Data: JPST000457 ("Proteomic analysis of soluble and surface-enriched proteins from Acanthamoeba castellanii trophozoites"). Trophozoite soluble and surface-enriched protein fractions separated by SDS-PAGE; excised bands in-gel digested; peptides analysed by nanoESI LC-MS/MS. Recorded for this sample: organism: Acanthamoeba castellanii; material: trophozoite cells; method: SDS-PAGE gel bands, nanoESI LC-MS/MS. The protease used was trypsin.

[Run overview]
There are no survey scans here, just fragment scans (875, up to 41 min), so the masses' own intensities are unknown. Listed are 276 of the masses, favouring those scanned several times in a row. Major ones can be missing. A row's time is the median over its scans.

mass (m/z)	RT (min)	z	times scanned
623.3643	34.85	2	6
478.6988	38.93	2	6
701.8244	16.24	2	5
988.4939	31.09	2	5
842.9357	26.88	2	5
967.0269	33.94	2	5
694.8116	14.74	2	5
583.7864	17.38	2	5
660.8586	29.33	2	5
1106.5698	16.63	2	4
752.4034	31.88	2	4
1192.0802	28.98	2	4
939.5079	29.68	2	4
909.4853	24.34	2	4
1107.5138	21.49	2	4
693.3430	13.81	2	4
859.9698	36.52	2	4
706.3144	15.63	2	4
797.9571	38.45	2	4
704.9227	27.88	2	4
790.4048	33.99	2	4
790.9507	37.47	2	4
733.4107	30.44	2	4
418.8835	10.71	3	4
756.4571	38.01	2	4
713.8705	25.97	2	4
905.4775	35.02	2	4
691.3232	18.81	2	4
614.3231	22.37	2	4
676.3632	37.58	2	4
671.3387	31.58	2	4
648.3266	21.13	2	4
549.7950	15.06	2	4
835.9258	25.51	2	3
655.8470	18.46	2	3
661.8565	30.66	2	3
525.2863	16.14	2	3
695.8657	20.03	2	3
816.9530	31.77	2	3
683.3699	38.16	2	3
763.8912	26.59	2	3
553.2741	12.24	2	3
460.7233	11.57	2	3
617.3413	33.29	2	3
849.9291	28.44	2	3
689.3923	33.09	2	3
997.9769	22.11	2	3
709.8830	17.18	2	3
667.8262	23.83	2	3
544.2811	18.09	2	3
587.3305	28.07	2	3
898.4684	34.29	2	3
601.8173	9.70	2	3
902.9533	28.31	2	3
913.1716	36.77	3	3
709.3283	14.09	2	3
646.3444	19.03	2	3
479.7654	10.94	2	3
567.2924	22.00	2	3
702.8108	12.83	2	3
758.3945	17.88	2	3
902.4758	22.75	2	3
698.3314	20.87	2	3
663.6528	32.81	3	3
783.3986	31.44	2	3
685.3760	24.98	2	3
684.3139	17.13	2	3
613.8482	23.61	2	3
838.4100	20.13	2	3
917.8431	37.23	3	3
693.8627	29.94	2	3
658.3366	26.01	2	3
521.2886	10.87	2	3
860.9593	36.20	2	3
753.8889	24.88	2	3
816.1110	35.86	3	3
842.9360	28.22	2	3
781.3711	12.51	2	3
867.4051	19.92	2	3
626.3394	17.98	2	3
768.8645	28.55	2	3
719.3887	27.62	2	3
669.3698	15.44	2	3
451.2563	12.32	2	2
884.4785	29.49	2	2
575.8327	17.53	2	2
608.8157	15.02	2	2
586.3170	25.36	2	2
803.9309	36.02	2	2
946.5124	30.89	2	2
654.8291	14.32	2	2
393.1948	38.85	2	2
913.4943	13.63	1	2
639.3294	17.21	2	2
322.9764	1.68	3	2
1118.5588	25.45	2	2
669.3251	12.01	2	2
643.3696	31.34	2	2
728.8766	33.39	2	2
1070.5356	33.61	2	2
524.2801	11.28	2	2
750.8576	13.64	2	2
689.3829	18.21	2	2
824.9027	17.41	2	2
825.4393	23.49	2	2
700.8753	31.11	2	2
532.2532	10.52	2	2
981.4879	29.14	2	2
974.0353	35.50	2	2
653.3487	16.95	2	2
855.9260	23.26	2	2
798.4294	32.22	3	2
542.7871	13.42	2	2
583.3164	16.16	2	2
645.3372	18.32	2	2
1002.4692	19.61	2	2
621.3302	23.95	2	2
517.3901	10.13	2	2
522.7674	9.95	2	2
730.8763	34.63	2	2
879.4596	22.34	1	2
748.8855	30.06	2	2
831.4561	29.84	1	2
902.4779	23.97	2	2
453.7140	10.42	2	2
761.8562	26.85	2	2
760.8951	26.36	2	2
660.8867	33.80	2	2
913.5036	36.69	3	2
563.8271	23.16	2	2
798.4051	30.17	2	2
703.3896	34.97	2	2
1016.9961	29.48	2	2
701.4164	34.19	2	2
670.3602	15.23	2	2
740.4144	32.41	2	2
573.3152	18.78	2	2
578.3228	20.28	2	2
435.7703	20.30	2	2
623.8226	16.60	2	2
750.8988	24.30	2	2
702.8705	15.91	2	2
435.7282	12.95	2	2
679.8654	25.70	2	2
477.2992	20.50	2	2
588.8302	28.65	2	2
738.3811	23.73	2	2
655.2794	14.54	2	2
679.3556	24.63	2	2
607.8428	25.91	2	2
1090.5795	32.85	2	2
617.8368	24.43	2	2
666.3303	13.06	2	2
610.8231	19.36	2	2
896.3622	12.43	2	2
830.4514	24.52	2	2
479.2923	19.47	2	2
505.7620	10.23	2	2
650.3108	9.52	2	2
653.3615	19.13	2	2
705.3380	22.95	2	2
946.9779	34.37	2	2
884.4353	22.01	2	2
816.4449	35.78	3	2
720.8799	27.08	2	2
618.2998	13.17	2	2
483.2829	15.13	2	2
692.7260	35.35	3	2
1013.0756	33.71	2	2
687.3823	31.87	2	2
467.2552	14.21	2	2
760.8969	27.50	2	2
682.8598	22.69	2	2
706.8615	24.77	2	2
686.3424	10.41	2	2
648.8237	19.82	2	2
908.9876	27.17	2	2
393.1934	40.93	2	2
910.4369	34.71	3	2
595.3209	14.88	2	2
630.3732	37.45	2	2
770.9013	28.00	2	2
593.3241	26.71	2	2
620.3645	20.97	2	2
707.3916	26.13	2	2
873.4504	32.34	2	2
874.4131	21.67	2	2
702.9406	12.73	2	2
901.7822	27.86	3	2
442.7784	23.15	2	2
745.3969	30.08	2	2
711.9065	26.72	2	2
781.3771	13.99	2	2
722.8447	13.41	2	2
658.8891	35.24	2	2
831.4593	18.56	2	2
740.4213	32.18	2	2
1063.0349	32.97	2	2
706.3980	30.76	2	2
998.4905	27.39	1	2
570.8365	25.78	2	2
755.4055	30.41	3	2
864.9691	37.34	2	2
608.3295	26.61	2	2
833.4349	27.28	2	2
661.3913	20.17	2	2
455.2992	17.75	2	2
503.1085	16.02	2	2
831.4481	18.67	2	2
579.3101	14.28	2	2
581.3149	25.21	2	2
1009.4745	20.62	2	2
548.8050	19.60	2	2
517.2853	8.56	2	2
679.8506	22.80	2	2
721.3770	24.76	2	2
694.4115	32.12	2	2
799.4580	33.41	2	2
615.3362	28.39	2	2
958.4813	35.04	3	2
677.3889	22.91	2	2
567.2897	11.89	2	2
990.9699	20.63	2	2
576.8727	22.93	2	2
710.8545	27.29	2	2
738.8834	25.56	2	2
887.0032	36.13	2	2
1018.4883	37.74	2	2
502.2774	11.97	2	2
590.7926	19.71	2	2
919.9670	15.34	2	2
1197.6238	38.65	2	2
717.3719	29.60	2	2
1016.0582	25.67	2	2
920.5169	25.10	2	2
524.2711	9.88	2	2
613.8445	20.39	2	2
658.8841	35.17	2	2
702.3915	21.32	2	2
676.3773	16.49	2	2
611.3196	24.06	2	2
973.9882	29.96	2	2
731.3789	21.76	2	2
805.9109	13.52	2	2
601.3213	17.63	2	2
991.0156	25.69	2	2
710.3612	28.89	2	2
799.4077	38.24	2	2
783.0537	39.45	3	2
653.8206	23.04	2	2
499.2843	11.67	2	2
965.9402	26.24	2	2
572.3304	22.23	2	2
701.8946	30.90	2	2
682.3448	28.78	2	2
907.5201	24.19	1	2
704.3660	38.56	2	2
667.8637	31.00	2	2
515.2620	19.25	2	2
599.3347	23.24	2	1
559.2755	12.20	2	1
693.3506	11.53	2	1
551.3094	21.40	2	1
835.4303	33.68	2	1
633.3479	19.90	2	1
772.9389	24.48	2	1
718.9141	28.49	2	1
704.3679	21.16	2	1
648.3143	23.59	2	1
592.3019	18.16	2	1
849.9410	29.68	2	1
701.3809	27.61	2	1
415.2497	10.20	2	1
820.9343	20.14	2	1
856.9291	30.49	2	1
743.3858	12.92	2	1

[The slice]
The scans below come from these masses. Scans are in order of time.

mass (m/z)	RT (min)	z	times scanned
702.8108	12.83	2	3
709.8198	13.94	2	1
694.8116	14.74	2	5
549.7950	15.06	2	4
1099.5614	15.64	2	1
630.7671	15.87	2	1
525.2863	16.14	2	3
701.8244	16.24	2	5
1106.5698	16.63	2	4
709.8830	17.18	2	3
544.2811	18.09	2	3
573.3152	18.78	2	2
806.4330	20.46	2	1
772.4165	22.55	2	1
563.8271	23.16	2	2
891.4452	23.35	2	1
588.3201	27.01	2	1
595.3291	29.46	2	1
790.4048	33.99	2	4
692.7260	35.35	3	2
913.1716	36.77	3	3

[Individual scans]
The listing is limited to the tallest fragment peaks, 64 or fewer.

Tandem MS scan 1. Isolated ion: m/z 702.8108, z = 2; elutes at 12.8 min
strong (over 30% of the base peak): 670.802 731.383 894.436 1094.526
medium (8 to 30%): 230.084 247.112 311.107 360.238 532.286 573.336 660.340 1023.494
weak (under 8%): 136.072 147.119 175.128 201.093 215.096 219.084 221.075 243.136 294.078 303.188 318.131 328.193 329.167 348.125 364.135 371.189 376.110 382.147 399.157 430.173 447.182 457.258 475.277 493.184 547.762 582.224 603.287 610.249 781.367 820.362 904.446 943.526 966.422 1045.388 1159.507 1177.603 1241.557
First choice: YM(+15.99)AEYAQGDGRK 99%
Ion assignments: y3 = 360.238; y4 = 475.277; y5 = 532.286; y6 = 660.340; y7 = 731.383; y8 = 894.436; y9 = 1023.494; y10 = 1094.526; y10^2+ = 547.762; y11 = 1241.557; b2 = 311.107; b3 = 382.147; b9 = 1045.388; y4-H2O = 457.258; b2-CH4SO = 247.112; b3-H2O = 364.135; b4-CH4SO = 447.182; b4-H2O = 493.184; b5-CH4SO = 610.249; a1 = 136.072; int. M(+15.99)A = 219.084; int. M(+15.99)AE = 348.125

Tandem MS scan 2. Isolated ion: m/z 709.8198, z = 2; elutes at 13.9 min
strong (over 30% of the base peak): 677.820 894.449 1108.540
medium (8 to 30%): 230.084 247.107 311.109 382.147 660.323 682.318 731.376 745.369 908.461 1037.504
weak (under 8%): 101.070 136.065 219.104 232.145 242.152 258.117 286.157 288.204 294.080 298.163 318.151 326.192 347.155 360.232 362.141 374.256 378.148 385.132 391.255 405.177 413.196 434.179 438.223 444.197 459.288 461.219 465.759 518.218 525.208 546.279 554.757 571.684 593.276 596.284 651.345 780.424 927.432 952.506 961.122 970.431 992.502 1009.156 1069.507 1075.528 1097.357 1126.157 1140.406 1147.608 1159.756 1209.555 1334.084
Compared with scan 1, the neutral mass is about 14.02 Da heavier. The peaks in common include that scan's b2, b3, y3, y7 and y8. Moved by the same mass, divided by the ion's charge: that scan's y9 to 1037.504, y10 to 1108.540, y10^2+ to 554.757.
First choice: YM(+15.99)AE(+14.02)YAQGDGRK 90%
Ion assignments: y3 = 360.232; y6 = 660.323; y7 = 731.376; y8 = 894.449; y9 = 1037.504; y10 = 1108.540; y10^2+ = 554.757; b2 = 311.109; b3 = 382.147; b4 = 525.208; y10-NH3^2+ = 546.279; b2-CH4SO = 247.107; b3-CH4SO = 318.151; p-CH4SO^2+ = 677.820; int. M(+15.99)AE(+14.02) = 362.141; immonium Q = 101.070

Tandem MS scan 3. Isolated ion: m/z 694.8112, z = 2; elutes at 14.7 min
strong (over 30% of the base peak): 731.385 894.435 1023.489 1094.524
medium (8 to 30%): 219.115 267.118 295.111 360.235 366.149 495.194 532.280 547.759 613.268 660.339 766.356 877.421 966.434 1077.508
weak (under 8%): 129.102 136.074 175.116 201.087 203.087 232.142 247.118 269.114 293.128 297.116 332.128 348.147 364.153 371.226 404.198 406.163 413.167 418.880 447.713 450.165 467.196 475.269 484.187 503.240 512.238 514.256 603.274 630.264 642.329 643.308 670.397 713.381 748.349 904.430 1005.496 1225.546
Compared with scan 1, this peptide measures about 16.00 Da lighter. The peaks in common include that scan's y4, y5, y6, y7, y8, y9, y10 and y10^2+. Moved by the same mass: scan 1's b2 to 295.111, b3 to 366.149, y11 to 1225.546.
First choice: YMAEYAQGDGRK 99%
Ion assignments: y3 = 360.235; y4 = 475.269; y5 = 532.280; y6 = 660.339; y7 = 731.385; y8 = 894.435; y8^2+ = 447.713; y9 = 1023.489; y9^2+ = 512.238; y10 = 1094.524; y10^2+ = 547.759; y11 = 1225.546; y11^2+ = 613.268; b2 = 295.111; b3 = 366.149; b4 = 495.194; y1-H2O = 129.102; y5-H2O = 514.256; y6-H2O = 642.329; y6-NH3 = 643.308; y7-H2O = 713.381; y8-NH3 = 877.421; y9-H2O = 1005.496; y9-H2O^2+ = 503.240; y10-NH3 = 1077.508; b3-H2O = 348.147; a2 = 267.118; a4 = 467.196; int. AE = 201.087; int. MA = 203.087; int. MAE = 332.128; int. AEY = 364.153; immonium Y = 136.074

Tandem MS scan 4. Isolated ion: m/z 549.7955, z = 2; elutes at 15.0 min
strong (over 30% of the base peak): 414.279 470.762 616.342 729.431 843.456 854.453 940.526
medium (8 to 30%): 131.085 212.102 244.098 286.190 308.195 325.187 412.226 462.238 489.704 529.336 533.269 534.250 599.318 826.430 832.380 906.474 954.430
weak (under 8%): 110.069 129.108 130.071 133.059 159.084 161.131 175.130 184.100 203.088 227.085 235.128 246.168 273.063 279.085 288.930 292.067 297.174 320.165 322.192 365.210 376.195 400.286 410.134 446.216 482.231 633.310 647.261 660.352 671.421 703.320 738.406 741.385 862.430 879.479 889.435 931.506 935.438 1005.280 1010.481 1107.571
First choice: SAPNLSDKPR(+14.02) 70%; SAPNLSDK(+14.02)PR 15%; something else 15%
The doubt is over which residue is modified.
Ion assignments, taking the likeliest candidate: y2 = 286.190; y3 = 414.279; y5 = 616.342; y6 = 729.431; y6^2+ = 365.210; y7 = 843.456; y8 = 940.526; y8^2+ = 470.762; y5-NH3 = 599.318; y7-NH3 = 826.430; y8-NH3^2+ = 462.238; a2 = 131.085; int. PN = 212.102; int. PNL = 325.187

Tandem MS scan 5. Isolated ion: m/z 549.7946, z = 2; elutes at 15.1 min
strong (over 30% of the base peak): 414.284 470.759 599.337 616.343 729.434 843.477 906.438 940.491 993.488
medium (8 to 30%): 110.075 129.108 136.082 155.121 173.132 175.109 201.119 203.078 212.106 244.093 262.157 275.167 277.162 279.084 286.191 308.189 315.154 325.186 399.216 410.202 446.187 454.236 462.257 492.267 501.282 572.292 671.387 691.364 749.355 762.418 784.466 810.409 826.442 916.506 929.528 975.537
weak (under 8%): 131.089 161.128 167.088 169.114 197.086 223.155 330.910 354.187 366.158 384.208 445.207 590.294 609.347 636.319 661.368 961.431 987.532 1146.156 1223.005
First choice: SAPNLSDKPR(+14.02) 75%; SAPNLSDK(+14.02)PR 10%; something else 15%
The doubt is over which residue is modified.
Ion assignments, taking the likeliest candidate: y2 = 286.191; y3 = 414.284; y5 = 616.343; y6 = 729.434; y7 = 843.477; y8 = 940.491; y8^2+ = 470.759; y5-NH3 = 599.337; y7-NH3 = 826.442; y8-NH3^2+ = 462.257; int. PNL = 325.186

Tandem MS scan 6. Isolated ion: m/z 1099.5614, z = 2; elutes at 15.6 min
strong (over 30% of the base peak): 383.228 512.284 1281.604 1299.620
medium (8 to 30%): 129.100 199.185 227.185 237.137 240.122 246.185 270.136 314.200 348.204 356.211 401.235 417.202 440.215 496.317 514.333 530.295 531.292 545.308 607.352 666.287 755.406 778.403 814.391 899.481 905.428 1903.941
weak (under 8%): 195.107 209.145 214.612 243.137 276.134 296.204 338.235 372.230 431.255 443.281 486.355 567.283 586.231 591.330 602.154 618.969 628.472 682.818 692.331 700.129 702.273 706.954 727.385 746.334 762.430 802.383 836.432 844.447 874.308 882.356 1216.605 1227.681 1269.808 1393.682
First choice: IISSIEQKEETKGNEEHVK 90%
Ion assignments: y2 = 246.185; y3 = 383.228; y4 = 512.284; y11 = 1299.620; y13^2+ = 778.403; y15^2+ = 899.481; b3 = 314.200; b4 = 401.235; b5 = 514.333; y1-H2O = 129.100; y11-H2O = 1281.604; b3-H2O = 296.204; b5-H2O = 496.317; a2 = 199.185; int. HV = 237.137; int. IE = 243.137; int. SSIE = 417.202

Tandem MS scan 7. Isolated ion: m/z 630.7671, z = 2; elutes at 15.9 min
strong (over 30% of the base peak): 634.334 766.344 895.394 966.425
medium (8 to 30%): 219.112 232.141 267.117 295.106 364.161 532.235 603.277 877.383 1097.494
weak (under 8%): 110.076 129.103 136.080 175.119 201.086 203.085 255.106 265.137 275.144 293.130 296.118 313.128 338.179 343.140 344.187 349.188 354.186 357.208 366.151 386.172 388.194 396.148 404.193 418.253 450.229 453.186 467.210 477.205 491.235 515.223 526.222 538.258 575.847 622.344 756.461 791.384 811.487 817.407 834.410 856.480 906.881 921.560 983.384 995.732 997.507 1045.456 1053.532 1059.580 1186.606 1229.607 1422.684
Compared with scan 3, the neutral mass is about 128.09 Da lighter. The peaks in common include scan 3's b2 and b3. Moved by the same mass: that scan's y3 to 232.141 (y2 here), y5 to 404.193 (y4 here), y8 to 766.344 (y7 here), y9 to 895.394 (y8 here), y10 to 966.425 (y9 here).
First choice: YMAEYAQGDGR 99%
Ion assignments: y1 = 175.119; y2 = 232.141; y4 = 404.193; y5 = 532.235; y6 = 603.277; y7 = 766.344; y8 = 895.394; y9 = 966.425; y10 = 1097.494; b2 = 295.106; b3 = 366.151; y4-H2O = 386.172; y5-NH3 = 515.223; y6-H2O^2+ = 293.130; y8-H2O = 877.383; a1 = 136.080; a2 = 267.117; int. AE = 201.086; int. MA = 203.085

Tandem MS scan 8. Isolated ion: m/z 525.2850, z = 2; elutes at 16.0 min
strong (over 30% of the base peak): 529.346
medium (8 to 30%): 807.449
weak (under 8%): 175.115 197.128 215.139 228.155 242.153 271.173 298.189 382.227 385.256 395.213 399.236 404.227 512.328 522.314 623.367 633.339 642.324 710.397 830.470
First choice: ELPSTHPIR 99%
Ion assignments: y1 = 175.115; y3 = 385.256; y4 = 522.314; y5 = 623.367; y6 = 710.397; y7 = 807.449; y7^2+ = 404.227; y2-NH3 = 271.173; a2 = 215.139; int. PSTHPI = 633.339

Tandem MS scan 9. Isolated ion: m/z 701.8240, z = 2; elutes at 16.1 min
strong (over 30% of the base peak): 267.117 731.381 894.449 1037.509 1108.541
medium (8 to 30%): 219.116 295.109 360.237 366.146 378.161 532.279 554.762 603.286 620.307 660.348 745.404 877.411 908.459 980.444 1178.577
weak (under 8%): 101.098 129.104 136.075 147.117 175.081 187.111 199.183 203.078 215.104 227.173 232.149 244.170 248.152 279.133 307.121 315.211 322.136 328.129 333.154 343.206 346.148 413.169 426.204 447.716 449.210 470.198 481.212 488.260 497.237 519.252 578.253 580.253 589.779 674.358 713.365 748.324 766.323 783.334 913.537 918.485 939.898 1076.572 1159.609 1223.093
Relative to scan 3, this peptide measures about 14.03 Da heavier. The peaks in common include scan 3's b2, b3, y3, y5, y6, y7, y8 and y8^2+. Moved by the same mass, divided by the ion's charge: scan 3's y9 to 1037.509, y9^2+ to 519.252, y10 to 1108.541, y10^2+ to 554.762.
First choice: YMAE(+14.02)YAQGDGRK 90%
Ion assignments: y1 = 147.117; y3 = 360.237; y5 = 532.279; y6 = 660.348; y7 = 731.381; y8 = 894.449; y8^2+ = 447.716; y9 = 1037.509; y9^2+ = 519.252; y10 = 1108.541; y10^2+ = 554.762; y11^2+ = 620.307; b2 = 295.109; b3 = 366.146; y1-H2O = 129.104; y3-NH3 = 343.206; y7-H2O = 713.365; y8-NH3 = 877.411; a2 = 267.117; int. AE(+14.02)-CO = 187.111; int. AE(+14.02) = 215.104; int. MAE(+14.02)-H2O = 328.129; int. MAE(+14.02) = 346.148; int. AE(+14.02)Y = 378.161; int. AE(+14.02)YA = 449.210; immonium Y = 136.075

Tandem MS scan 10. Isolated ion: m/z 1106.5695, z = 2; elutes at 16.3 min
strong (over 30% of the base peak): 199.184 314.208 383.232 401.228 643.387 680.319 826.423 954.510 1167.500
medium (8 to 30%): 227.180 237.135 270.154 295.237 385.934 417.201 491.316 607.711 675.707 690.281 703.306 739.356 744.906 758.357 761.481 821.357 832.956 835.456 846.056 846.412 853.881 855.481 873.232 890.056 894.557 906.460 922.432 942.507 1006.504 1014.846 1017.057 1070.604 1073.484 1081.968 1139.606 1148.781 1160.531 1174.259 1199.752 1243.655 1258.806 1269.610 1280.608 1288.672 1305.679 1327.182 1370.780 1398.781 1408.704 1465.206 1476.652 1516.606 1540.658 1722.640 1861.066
First choice: IISSIEQKEETKGNE(+14.02)EHVK 15%; IISSIEQKEETKGNEE(+14.02)HVK 15%; something else 70%
The doubt is over which residue is modified.
Ion assignments, taking the likeliest candidate: y3 = 383.232; y7 = 826.423; y8 = 954.510; y15^2+ = 906.460; b2 = 227.180; b3 = 314.208; b4 = 401.228; b6 = 643.387; b10-H2O = 1139.606; a2 = 199.184; int. SSIE = 417.201

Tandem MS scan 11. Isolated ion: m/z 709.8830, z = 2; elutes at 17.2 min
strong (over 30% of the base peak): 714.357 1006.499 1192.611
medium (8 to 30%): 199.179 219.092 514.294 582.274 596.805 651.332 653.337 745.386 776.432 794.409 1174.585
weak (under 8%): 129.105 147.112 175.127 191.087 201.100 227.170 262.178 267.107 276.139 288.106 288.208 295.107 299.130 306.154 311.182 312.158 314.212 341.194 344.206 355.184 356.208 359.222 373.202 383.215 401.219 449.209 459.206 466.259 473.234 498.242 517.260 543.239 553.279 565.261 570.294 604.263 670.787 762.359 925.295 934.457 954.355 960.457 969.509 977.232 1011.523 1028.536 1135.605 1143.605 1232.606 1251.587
First choice: IISSIEQKEE(+14.02)TK 70%; something else 30%
Ion assignments: y1 = 147.112; y6 = 776.432; y9^2+ = 553.279; y10 = 1192.611; y10^2+ = 596.805; y11^2+ = 653.337; b2 = 227.170; b3 = 314.212; b9 = 1028.536; y1-H2O = 129.105; y3-H2O = 373.202; y10-H2O = 1174.585; b4-H2O = 383.215; b9-NH3 = 1011.523; a2 = 199.179

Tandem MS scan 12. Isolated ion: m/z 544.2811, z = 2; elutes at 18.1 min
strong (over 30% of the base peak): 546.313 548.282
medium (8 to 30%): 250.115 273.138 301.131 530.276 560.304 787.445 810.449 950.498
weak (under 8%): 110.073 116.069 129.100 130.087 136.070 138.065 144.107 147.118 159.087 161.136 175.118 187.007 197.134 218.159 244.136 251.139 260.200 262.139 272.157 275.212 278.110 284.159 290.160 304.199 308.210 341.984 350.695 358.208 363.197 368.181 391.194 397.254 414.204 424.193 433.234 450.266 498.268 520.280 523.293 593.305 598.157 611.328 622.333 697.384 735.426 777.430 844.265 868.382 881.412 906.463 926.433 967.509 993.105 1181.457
First choice: NYLHYHIK 99%
Ion assignments: y1 = 147.118; y2 = 260.200; y3 = 397.254; y4 = 560.304; y5 = 697.384; y6 = 810.449; b2 = 278.110; b3 = 391.194; y1-H2O = 129.100; y1-NH3 = 130.087; y4-NH3^2+ = 272.157; a2 = 250.115; a3 = 363.197; immonium H = 110.073

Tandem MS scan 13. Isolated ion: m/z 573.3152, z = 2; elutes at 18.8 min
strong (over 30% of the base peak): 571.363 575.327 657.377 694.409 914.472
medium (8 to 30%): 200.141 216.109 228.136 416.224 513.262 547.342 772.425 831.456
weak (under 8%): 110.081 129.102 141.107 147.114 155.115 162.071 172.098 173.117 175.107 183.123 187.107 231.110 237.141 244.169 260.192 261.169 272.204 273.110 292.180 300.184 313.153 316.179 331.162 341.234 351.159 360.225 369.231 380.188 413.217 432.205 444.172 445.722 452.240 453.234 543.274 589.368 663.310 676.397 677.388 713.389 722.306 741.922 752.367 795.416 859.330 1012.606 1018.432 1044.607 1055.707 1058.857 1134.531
First choice: TNVHFFRPK 90%
Ion assignments: y1 = 147.114; y2 = 244.169; y4 = 547.342; y5 = 694.409; y6 = 831.456; y6^2+ = 416.224; y8 = 1044.607; b4 = 452.240; y1-H2O = 129.102; y5-NH3 = 677.388

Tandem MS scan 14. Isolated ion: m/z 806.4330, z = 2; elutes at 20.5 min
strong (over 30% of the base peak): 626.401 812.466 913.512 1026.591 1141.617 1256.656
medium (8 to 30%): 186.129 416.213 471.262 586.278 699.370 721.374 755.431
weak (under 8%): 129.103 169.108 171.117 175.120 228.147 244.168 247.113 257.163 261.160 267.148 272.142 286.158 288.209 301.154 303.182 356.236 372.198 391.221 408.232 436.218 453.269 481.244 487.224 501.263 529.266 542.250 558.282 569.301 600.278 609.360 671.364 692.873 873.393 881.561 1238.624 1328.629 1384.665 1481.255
First choice: VAGKDDITGEPLIQR 99%
Ion assignments: y1 = 175.120; y2 = 303.182; y5 = 626.401; y6 = 755.431; y7 = 812.466; y8 = 913.512; y9 = 1026.591; y10 = 1141.617; y11 = 1256.656; y12^2+ = 692.873; y13^2+ = 721.374; b2 = 171.117; b4 = 356.236; b5 = 471.262; b6 = 586.278; b7 = 699.370; b11^2+ = 542.250; y2-NH3 = 286.158; y5-NH3 = 609.360; y11-H2O = 1238.624; a6 = 558.282; int. AGK = 257.163; int. GKD = 301.154; int. EPLI = 453.269

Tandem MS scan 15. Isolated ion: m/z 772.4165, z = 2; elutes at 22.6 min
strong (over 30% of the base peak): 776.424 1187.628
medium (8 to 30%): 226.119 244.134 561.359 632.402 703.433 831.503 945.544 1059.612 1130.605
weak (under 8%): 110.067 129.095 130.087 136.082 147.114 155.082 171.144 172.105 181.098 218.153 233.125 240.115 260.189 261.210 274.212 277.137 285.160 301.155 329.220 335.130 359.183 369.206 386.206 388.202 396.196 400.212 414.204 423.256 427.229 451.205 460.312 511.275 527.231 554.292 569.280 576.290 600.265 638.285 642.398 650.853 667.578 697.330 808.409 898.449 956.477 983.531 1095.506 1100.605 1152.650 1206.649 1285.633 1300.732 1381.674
First choice: ATAIGANNQAATSLLK 99%
Ion assignments: y1 = 147.114; y2 = 260.189; y4 = 460.312; y5 = 561.359; y6 = 632.402; y7 = 703.433; y8 = 831.503; y9 = 945.544; y10 = 1059.612; y11 = 1130.605; y12 = 1187.628; y13 = 1300.732; y13^2+ = 650.853; b3 = 244.134; y1-NH3 = 130.087; b2-H2O = 155.082; b3-H2O = 226.119

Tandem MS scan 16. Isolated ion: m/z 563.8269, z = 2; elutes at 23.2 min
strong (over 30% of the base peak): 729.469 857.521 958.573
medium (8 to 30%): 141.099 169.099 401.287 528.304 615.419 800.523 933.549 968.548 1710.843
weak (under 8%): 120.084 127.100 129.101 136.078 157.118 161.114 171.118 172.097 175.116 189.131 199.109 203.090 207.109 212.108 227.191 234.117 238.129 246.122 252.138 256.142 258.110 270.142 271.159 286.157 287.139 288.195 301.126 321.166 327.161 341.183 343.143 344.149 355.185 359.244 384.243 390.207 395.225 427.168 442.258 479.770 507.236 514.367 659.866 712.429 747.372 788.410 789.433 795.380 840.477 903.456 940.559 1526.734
First choice: no confident match

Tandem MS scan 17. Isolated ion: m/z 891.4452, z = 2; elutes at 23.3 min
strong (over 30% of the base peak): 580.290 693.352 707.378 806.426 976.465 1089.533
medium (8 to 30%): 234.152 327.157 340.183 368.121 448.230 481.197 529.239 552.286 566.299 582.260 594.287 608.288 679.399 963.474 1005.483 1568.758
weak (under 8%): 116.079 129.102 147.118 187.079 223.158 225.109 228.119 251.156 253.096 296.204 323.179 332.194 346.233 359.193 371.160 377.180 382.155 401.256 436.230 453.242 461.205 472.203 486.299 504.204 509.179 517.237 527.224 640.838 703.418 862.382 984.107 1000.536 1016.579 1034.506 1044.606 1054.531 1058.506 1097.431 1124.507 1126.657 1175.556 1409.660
First choice: VIDDHLLPSAASDAE(+14.02)SK 40%; something else 60%
Ion assignments: y1 = 147.118; y2 = 234.152; y4 = 448.230; y10 = 976.465; y11 = 1089.533; b5 = 580.290; b6 = 693.352; b7 = 806.426; y1-H2O = 129.102; y3-H2O = 359.193; y9-NH3 = 862.382; a5 = 552.286; int. DH = 253.096; int. DDH = 368.121; int. IDDH = 481.197

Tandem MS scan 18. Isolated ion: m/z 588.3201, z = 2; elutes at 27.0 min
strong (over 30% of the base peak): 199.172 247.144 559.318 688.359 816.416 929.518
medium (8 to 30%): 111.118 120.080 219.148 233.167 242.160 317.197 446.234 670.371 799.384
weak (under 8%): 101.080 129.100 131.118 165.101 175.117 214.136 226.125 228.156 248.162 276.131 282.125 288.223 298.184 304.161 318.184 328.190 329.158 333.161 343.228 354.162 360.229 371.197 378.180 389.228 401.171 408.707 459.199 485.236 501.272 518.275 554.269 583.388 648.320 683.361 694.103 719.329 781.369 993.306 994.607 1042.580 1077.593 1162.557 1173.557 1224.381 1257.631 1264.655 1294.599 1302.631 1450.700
First choice: VFLQELEAAR 99%
Ion assignments: y1 = 175.117; y3 = 317.197; y4 = 446.234; y5 = 559.318; y6 = 688.359; y7 = 816.416; y7^2+ = 408.707; y8 = 929.518; b2 = 247.144; b3 = 360.229; y6-H2O = 670.371; y7-NH3 = 799.384; a2 = 219.148; int. LQE = 371.197; immonium F = 120.080

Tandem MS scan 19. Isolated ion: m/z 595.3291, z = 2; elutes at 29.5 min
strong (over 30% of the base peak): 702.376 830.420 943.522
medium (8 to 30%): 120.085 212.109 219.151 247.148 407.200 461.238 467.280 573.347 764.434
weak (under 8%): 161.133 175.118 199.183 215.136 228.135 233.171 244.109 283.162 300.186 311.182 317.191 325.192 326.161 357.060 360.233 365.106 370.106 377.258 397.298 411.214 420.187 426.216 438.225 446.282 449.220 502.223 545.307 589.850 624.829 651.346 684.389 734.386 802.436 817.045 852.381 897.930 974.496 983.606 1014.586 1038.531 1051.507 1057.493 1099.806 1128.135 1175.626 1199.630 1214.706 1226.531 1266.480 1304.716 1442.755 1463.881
Compared with scan 18, the neutral mass is about 14.02 Da heavier. Shared peaks include that scan's b2, b3, y1 and y3. Moved by the same mass: scan 18's y5 to 573.347, y6 to 702.376, y7 to 830.420, y8 to 943.522.
First choice: VFLQELE(+14.02)AAR 85%; something else 15%
Ion assignments: y1 = 175.118; y3 = 317.191; y5 = 573.347; y6 = 702.376; y7 = 830.420; y8 = 943.522; b2 = 247.148; b3 = 360.233; y6-H2O = 684.389; y7-NH3^2+ = 407.200; a2 = 219.151

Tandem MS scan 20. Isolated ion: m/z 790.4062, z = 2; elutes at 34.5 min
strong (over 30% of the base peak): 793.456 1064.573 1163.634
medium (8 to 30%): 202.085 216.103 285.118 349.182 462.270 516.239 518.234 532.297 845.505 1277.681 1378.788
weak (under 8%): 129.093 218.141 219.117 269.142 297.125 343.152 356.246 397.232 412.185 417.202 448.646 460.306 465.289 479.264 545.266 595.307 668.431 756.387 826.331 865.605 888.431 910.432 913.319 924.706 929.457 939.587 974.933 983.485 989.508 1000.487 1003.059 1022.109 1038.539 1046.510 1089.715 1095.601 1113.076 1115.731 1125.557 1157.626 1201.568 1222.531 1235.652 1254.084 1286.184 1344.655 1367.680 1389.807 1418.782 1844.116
First choice: NSTNVE(+14.02)QAFLLMAK 85%; something else 15%
Ion assignments: y3 = 349.182; y4 = 462.270; y7 = 793.456; y7^2+ = 397.232; y9 = 1064.573; y10 = 1163.634; y11 = 1277.681; b2 = 202.085; b5 = 516.239; b3-H2O = 285.118; b12-H2O = 1344.655; int. E(+14.02)QA = 343.152

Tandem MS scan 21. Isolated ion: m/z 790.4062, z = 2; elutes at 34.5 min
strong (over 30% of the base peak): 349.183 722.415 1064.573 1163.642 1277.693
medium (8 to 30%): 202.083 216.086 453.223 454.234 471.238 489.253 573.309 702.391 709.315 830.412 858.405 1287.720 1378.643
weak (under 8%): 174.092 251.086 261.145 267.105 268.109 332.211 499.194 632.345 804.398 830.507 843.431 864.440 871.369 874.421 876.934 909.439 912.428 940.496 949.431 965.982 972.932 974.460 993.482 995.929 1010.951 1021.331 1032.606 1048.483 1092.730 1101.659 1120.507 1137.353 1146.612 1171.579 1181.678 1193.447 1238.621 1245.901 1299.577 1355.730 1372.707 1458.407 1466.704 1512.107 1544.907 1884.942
First choice: NSTNVE(+14.02)QAFLLMAK 40%; something else 60%
Ion assignments: y3 = 349.183; y6 = 722.415; y9 = 1064.573; y10 = 1163.642; y11 = 1277.693; b2 = 202.083; b8 = 858.405; y10-NH3 = 1146.612; y10-H2O^2+ = 573.309; b5-NH3 = 499.194; a2 = 174.092

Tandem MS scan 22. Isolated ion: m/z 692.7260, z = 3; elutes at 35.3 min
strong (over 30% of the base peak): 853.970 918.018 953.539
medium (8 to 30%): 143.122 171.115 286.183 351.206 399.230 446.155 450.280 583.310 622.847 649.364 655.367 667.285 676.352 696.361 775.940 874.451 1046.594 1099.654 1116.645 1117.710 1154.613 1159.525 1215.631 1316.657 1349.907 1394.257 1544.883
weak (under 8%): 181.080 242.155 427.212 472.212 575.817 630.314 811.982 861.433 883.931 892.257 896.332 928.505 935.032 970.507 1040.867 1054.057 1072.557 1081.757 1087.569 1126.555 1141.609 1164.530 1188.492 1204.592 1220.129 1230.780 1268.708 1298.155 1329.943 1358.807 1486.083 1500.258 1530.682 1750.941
First choice: AVAGAGVLAGYDKLQVLVFGK 90%
Ion assignments: y3 = 351.206; y4 = 450.280; y11^2+ = 655.367; y14^2+ = 775.940; y16^2+ = 853.970; y18^2+ = 918.018; y19^2+ = 953.539; b2 = 171.115; b3 = 242.155; b14-H2O = 1268.708; b19-NH3^2+ = 928.505; a2 = 143.122

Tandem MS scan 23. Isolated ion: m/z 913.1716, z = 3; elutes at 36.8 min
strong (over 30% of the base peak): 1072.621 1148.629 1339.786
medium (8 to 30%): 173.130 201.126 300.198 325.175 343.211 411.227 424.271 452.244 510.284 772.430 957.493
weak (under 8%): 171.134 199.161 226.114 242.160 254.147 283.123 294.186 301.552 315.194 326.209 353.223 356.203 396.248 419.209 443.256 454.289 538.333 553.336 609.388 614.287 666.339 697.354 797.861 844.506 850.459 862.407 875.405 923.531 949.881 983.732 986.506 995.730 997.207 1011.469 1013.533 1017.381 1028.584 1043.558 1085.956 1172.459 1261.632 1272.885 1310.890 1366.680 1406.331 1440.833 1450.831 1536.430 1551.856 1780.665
First choice: TVVAAPLEAVFDGKPGLPPVITINYR 90%
Ion assignments: y3 = 452.244; y5 = 666.339; y9 = 1072.621; y12 = 1339.786; y19^2+ = 1043.558; y21^2+ = 1148.629; b2 = 201.126; b3 = 300.198; y5-NH3^2+ = 325.175; y13-NH3 = 1450.831; b4-H2O = 353.223; b5-H2O = 424.271; a2 = 173.130; int. PPV = 294.186; int. APLE = 411.227

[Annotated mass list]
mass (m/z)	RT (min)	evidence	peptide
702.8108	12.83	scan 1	YM(+15.99)AEYAQGDGRK
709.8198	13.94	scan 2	YM(+15.99)AE(+14.02)YAQGDGRK
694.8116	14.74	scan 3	YMAEYAQGDGRK
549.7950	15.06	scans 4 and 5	SAPNLSDKPR(+14.02) (site uncertain)
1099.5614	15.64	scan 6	IISSIEQKEETKGNEEHVK
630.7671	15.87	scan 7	YMAEYAQGDGR
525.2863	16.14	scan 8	ELPSTHPIR
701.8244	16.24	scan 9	YMAE(+14.02)YAQGDGRK
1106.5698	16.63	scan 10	IISSIEQKEETKGNE(+14.02)EHVK (only a guess)
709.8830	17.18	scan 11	IISSIEQKEE(+14.02)TK (uncertain)
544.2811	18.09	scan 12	NYLHYHIK
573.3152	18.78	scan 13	TNVHFFRPK
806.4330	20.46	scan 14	VAGKDDITGEPLIQR
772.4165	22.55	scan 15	ATAIGANNQAATSLLK
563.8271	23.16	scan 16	unknown
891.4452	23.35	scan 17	VIDDHLLPSAASDAE(+14.02)SK (only a guess)
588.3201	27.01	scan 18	VFLQELEAAR
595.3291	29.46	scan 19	VFLQELE(+14.02)AAR
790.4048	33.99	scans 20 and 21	NSTNVE(+14.02)QAFLLMAK
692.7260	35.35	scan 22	AVAGAGVLAGYDKLQVLVFGK
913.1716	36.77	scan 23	TVVAAPLEAVFDGKPGLPPVITINYR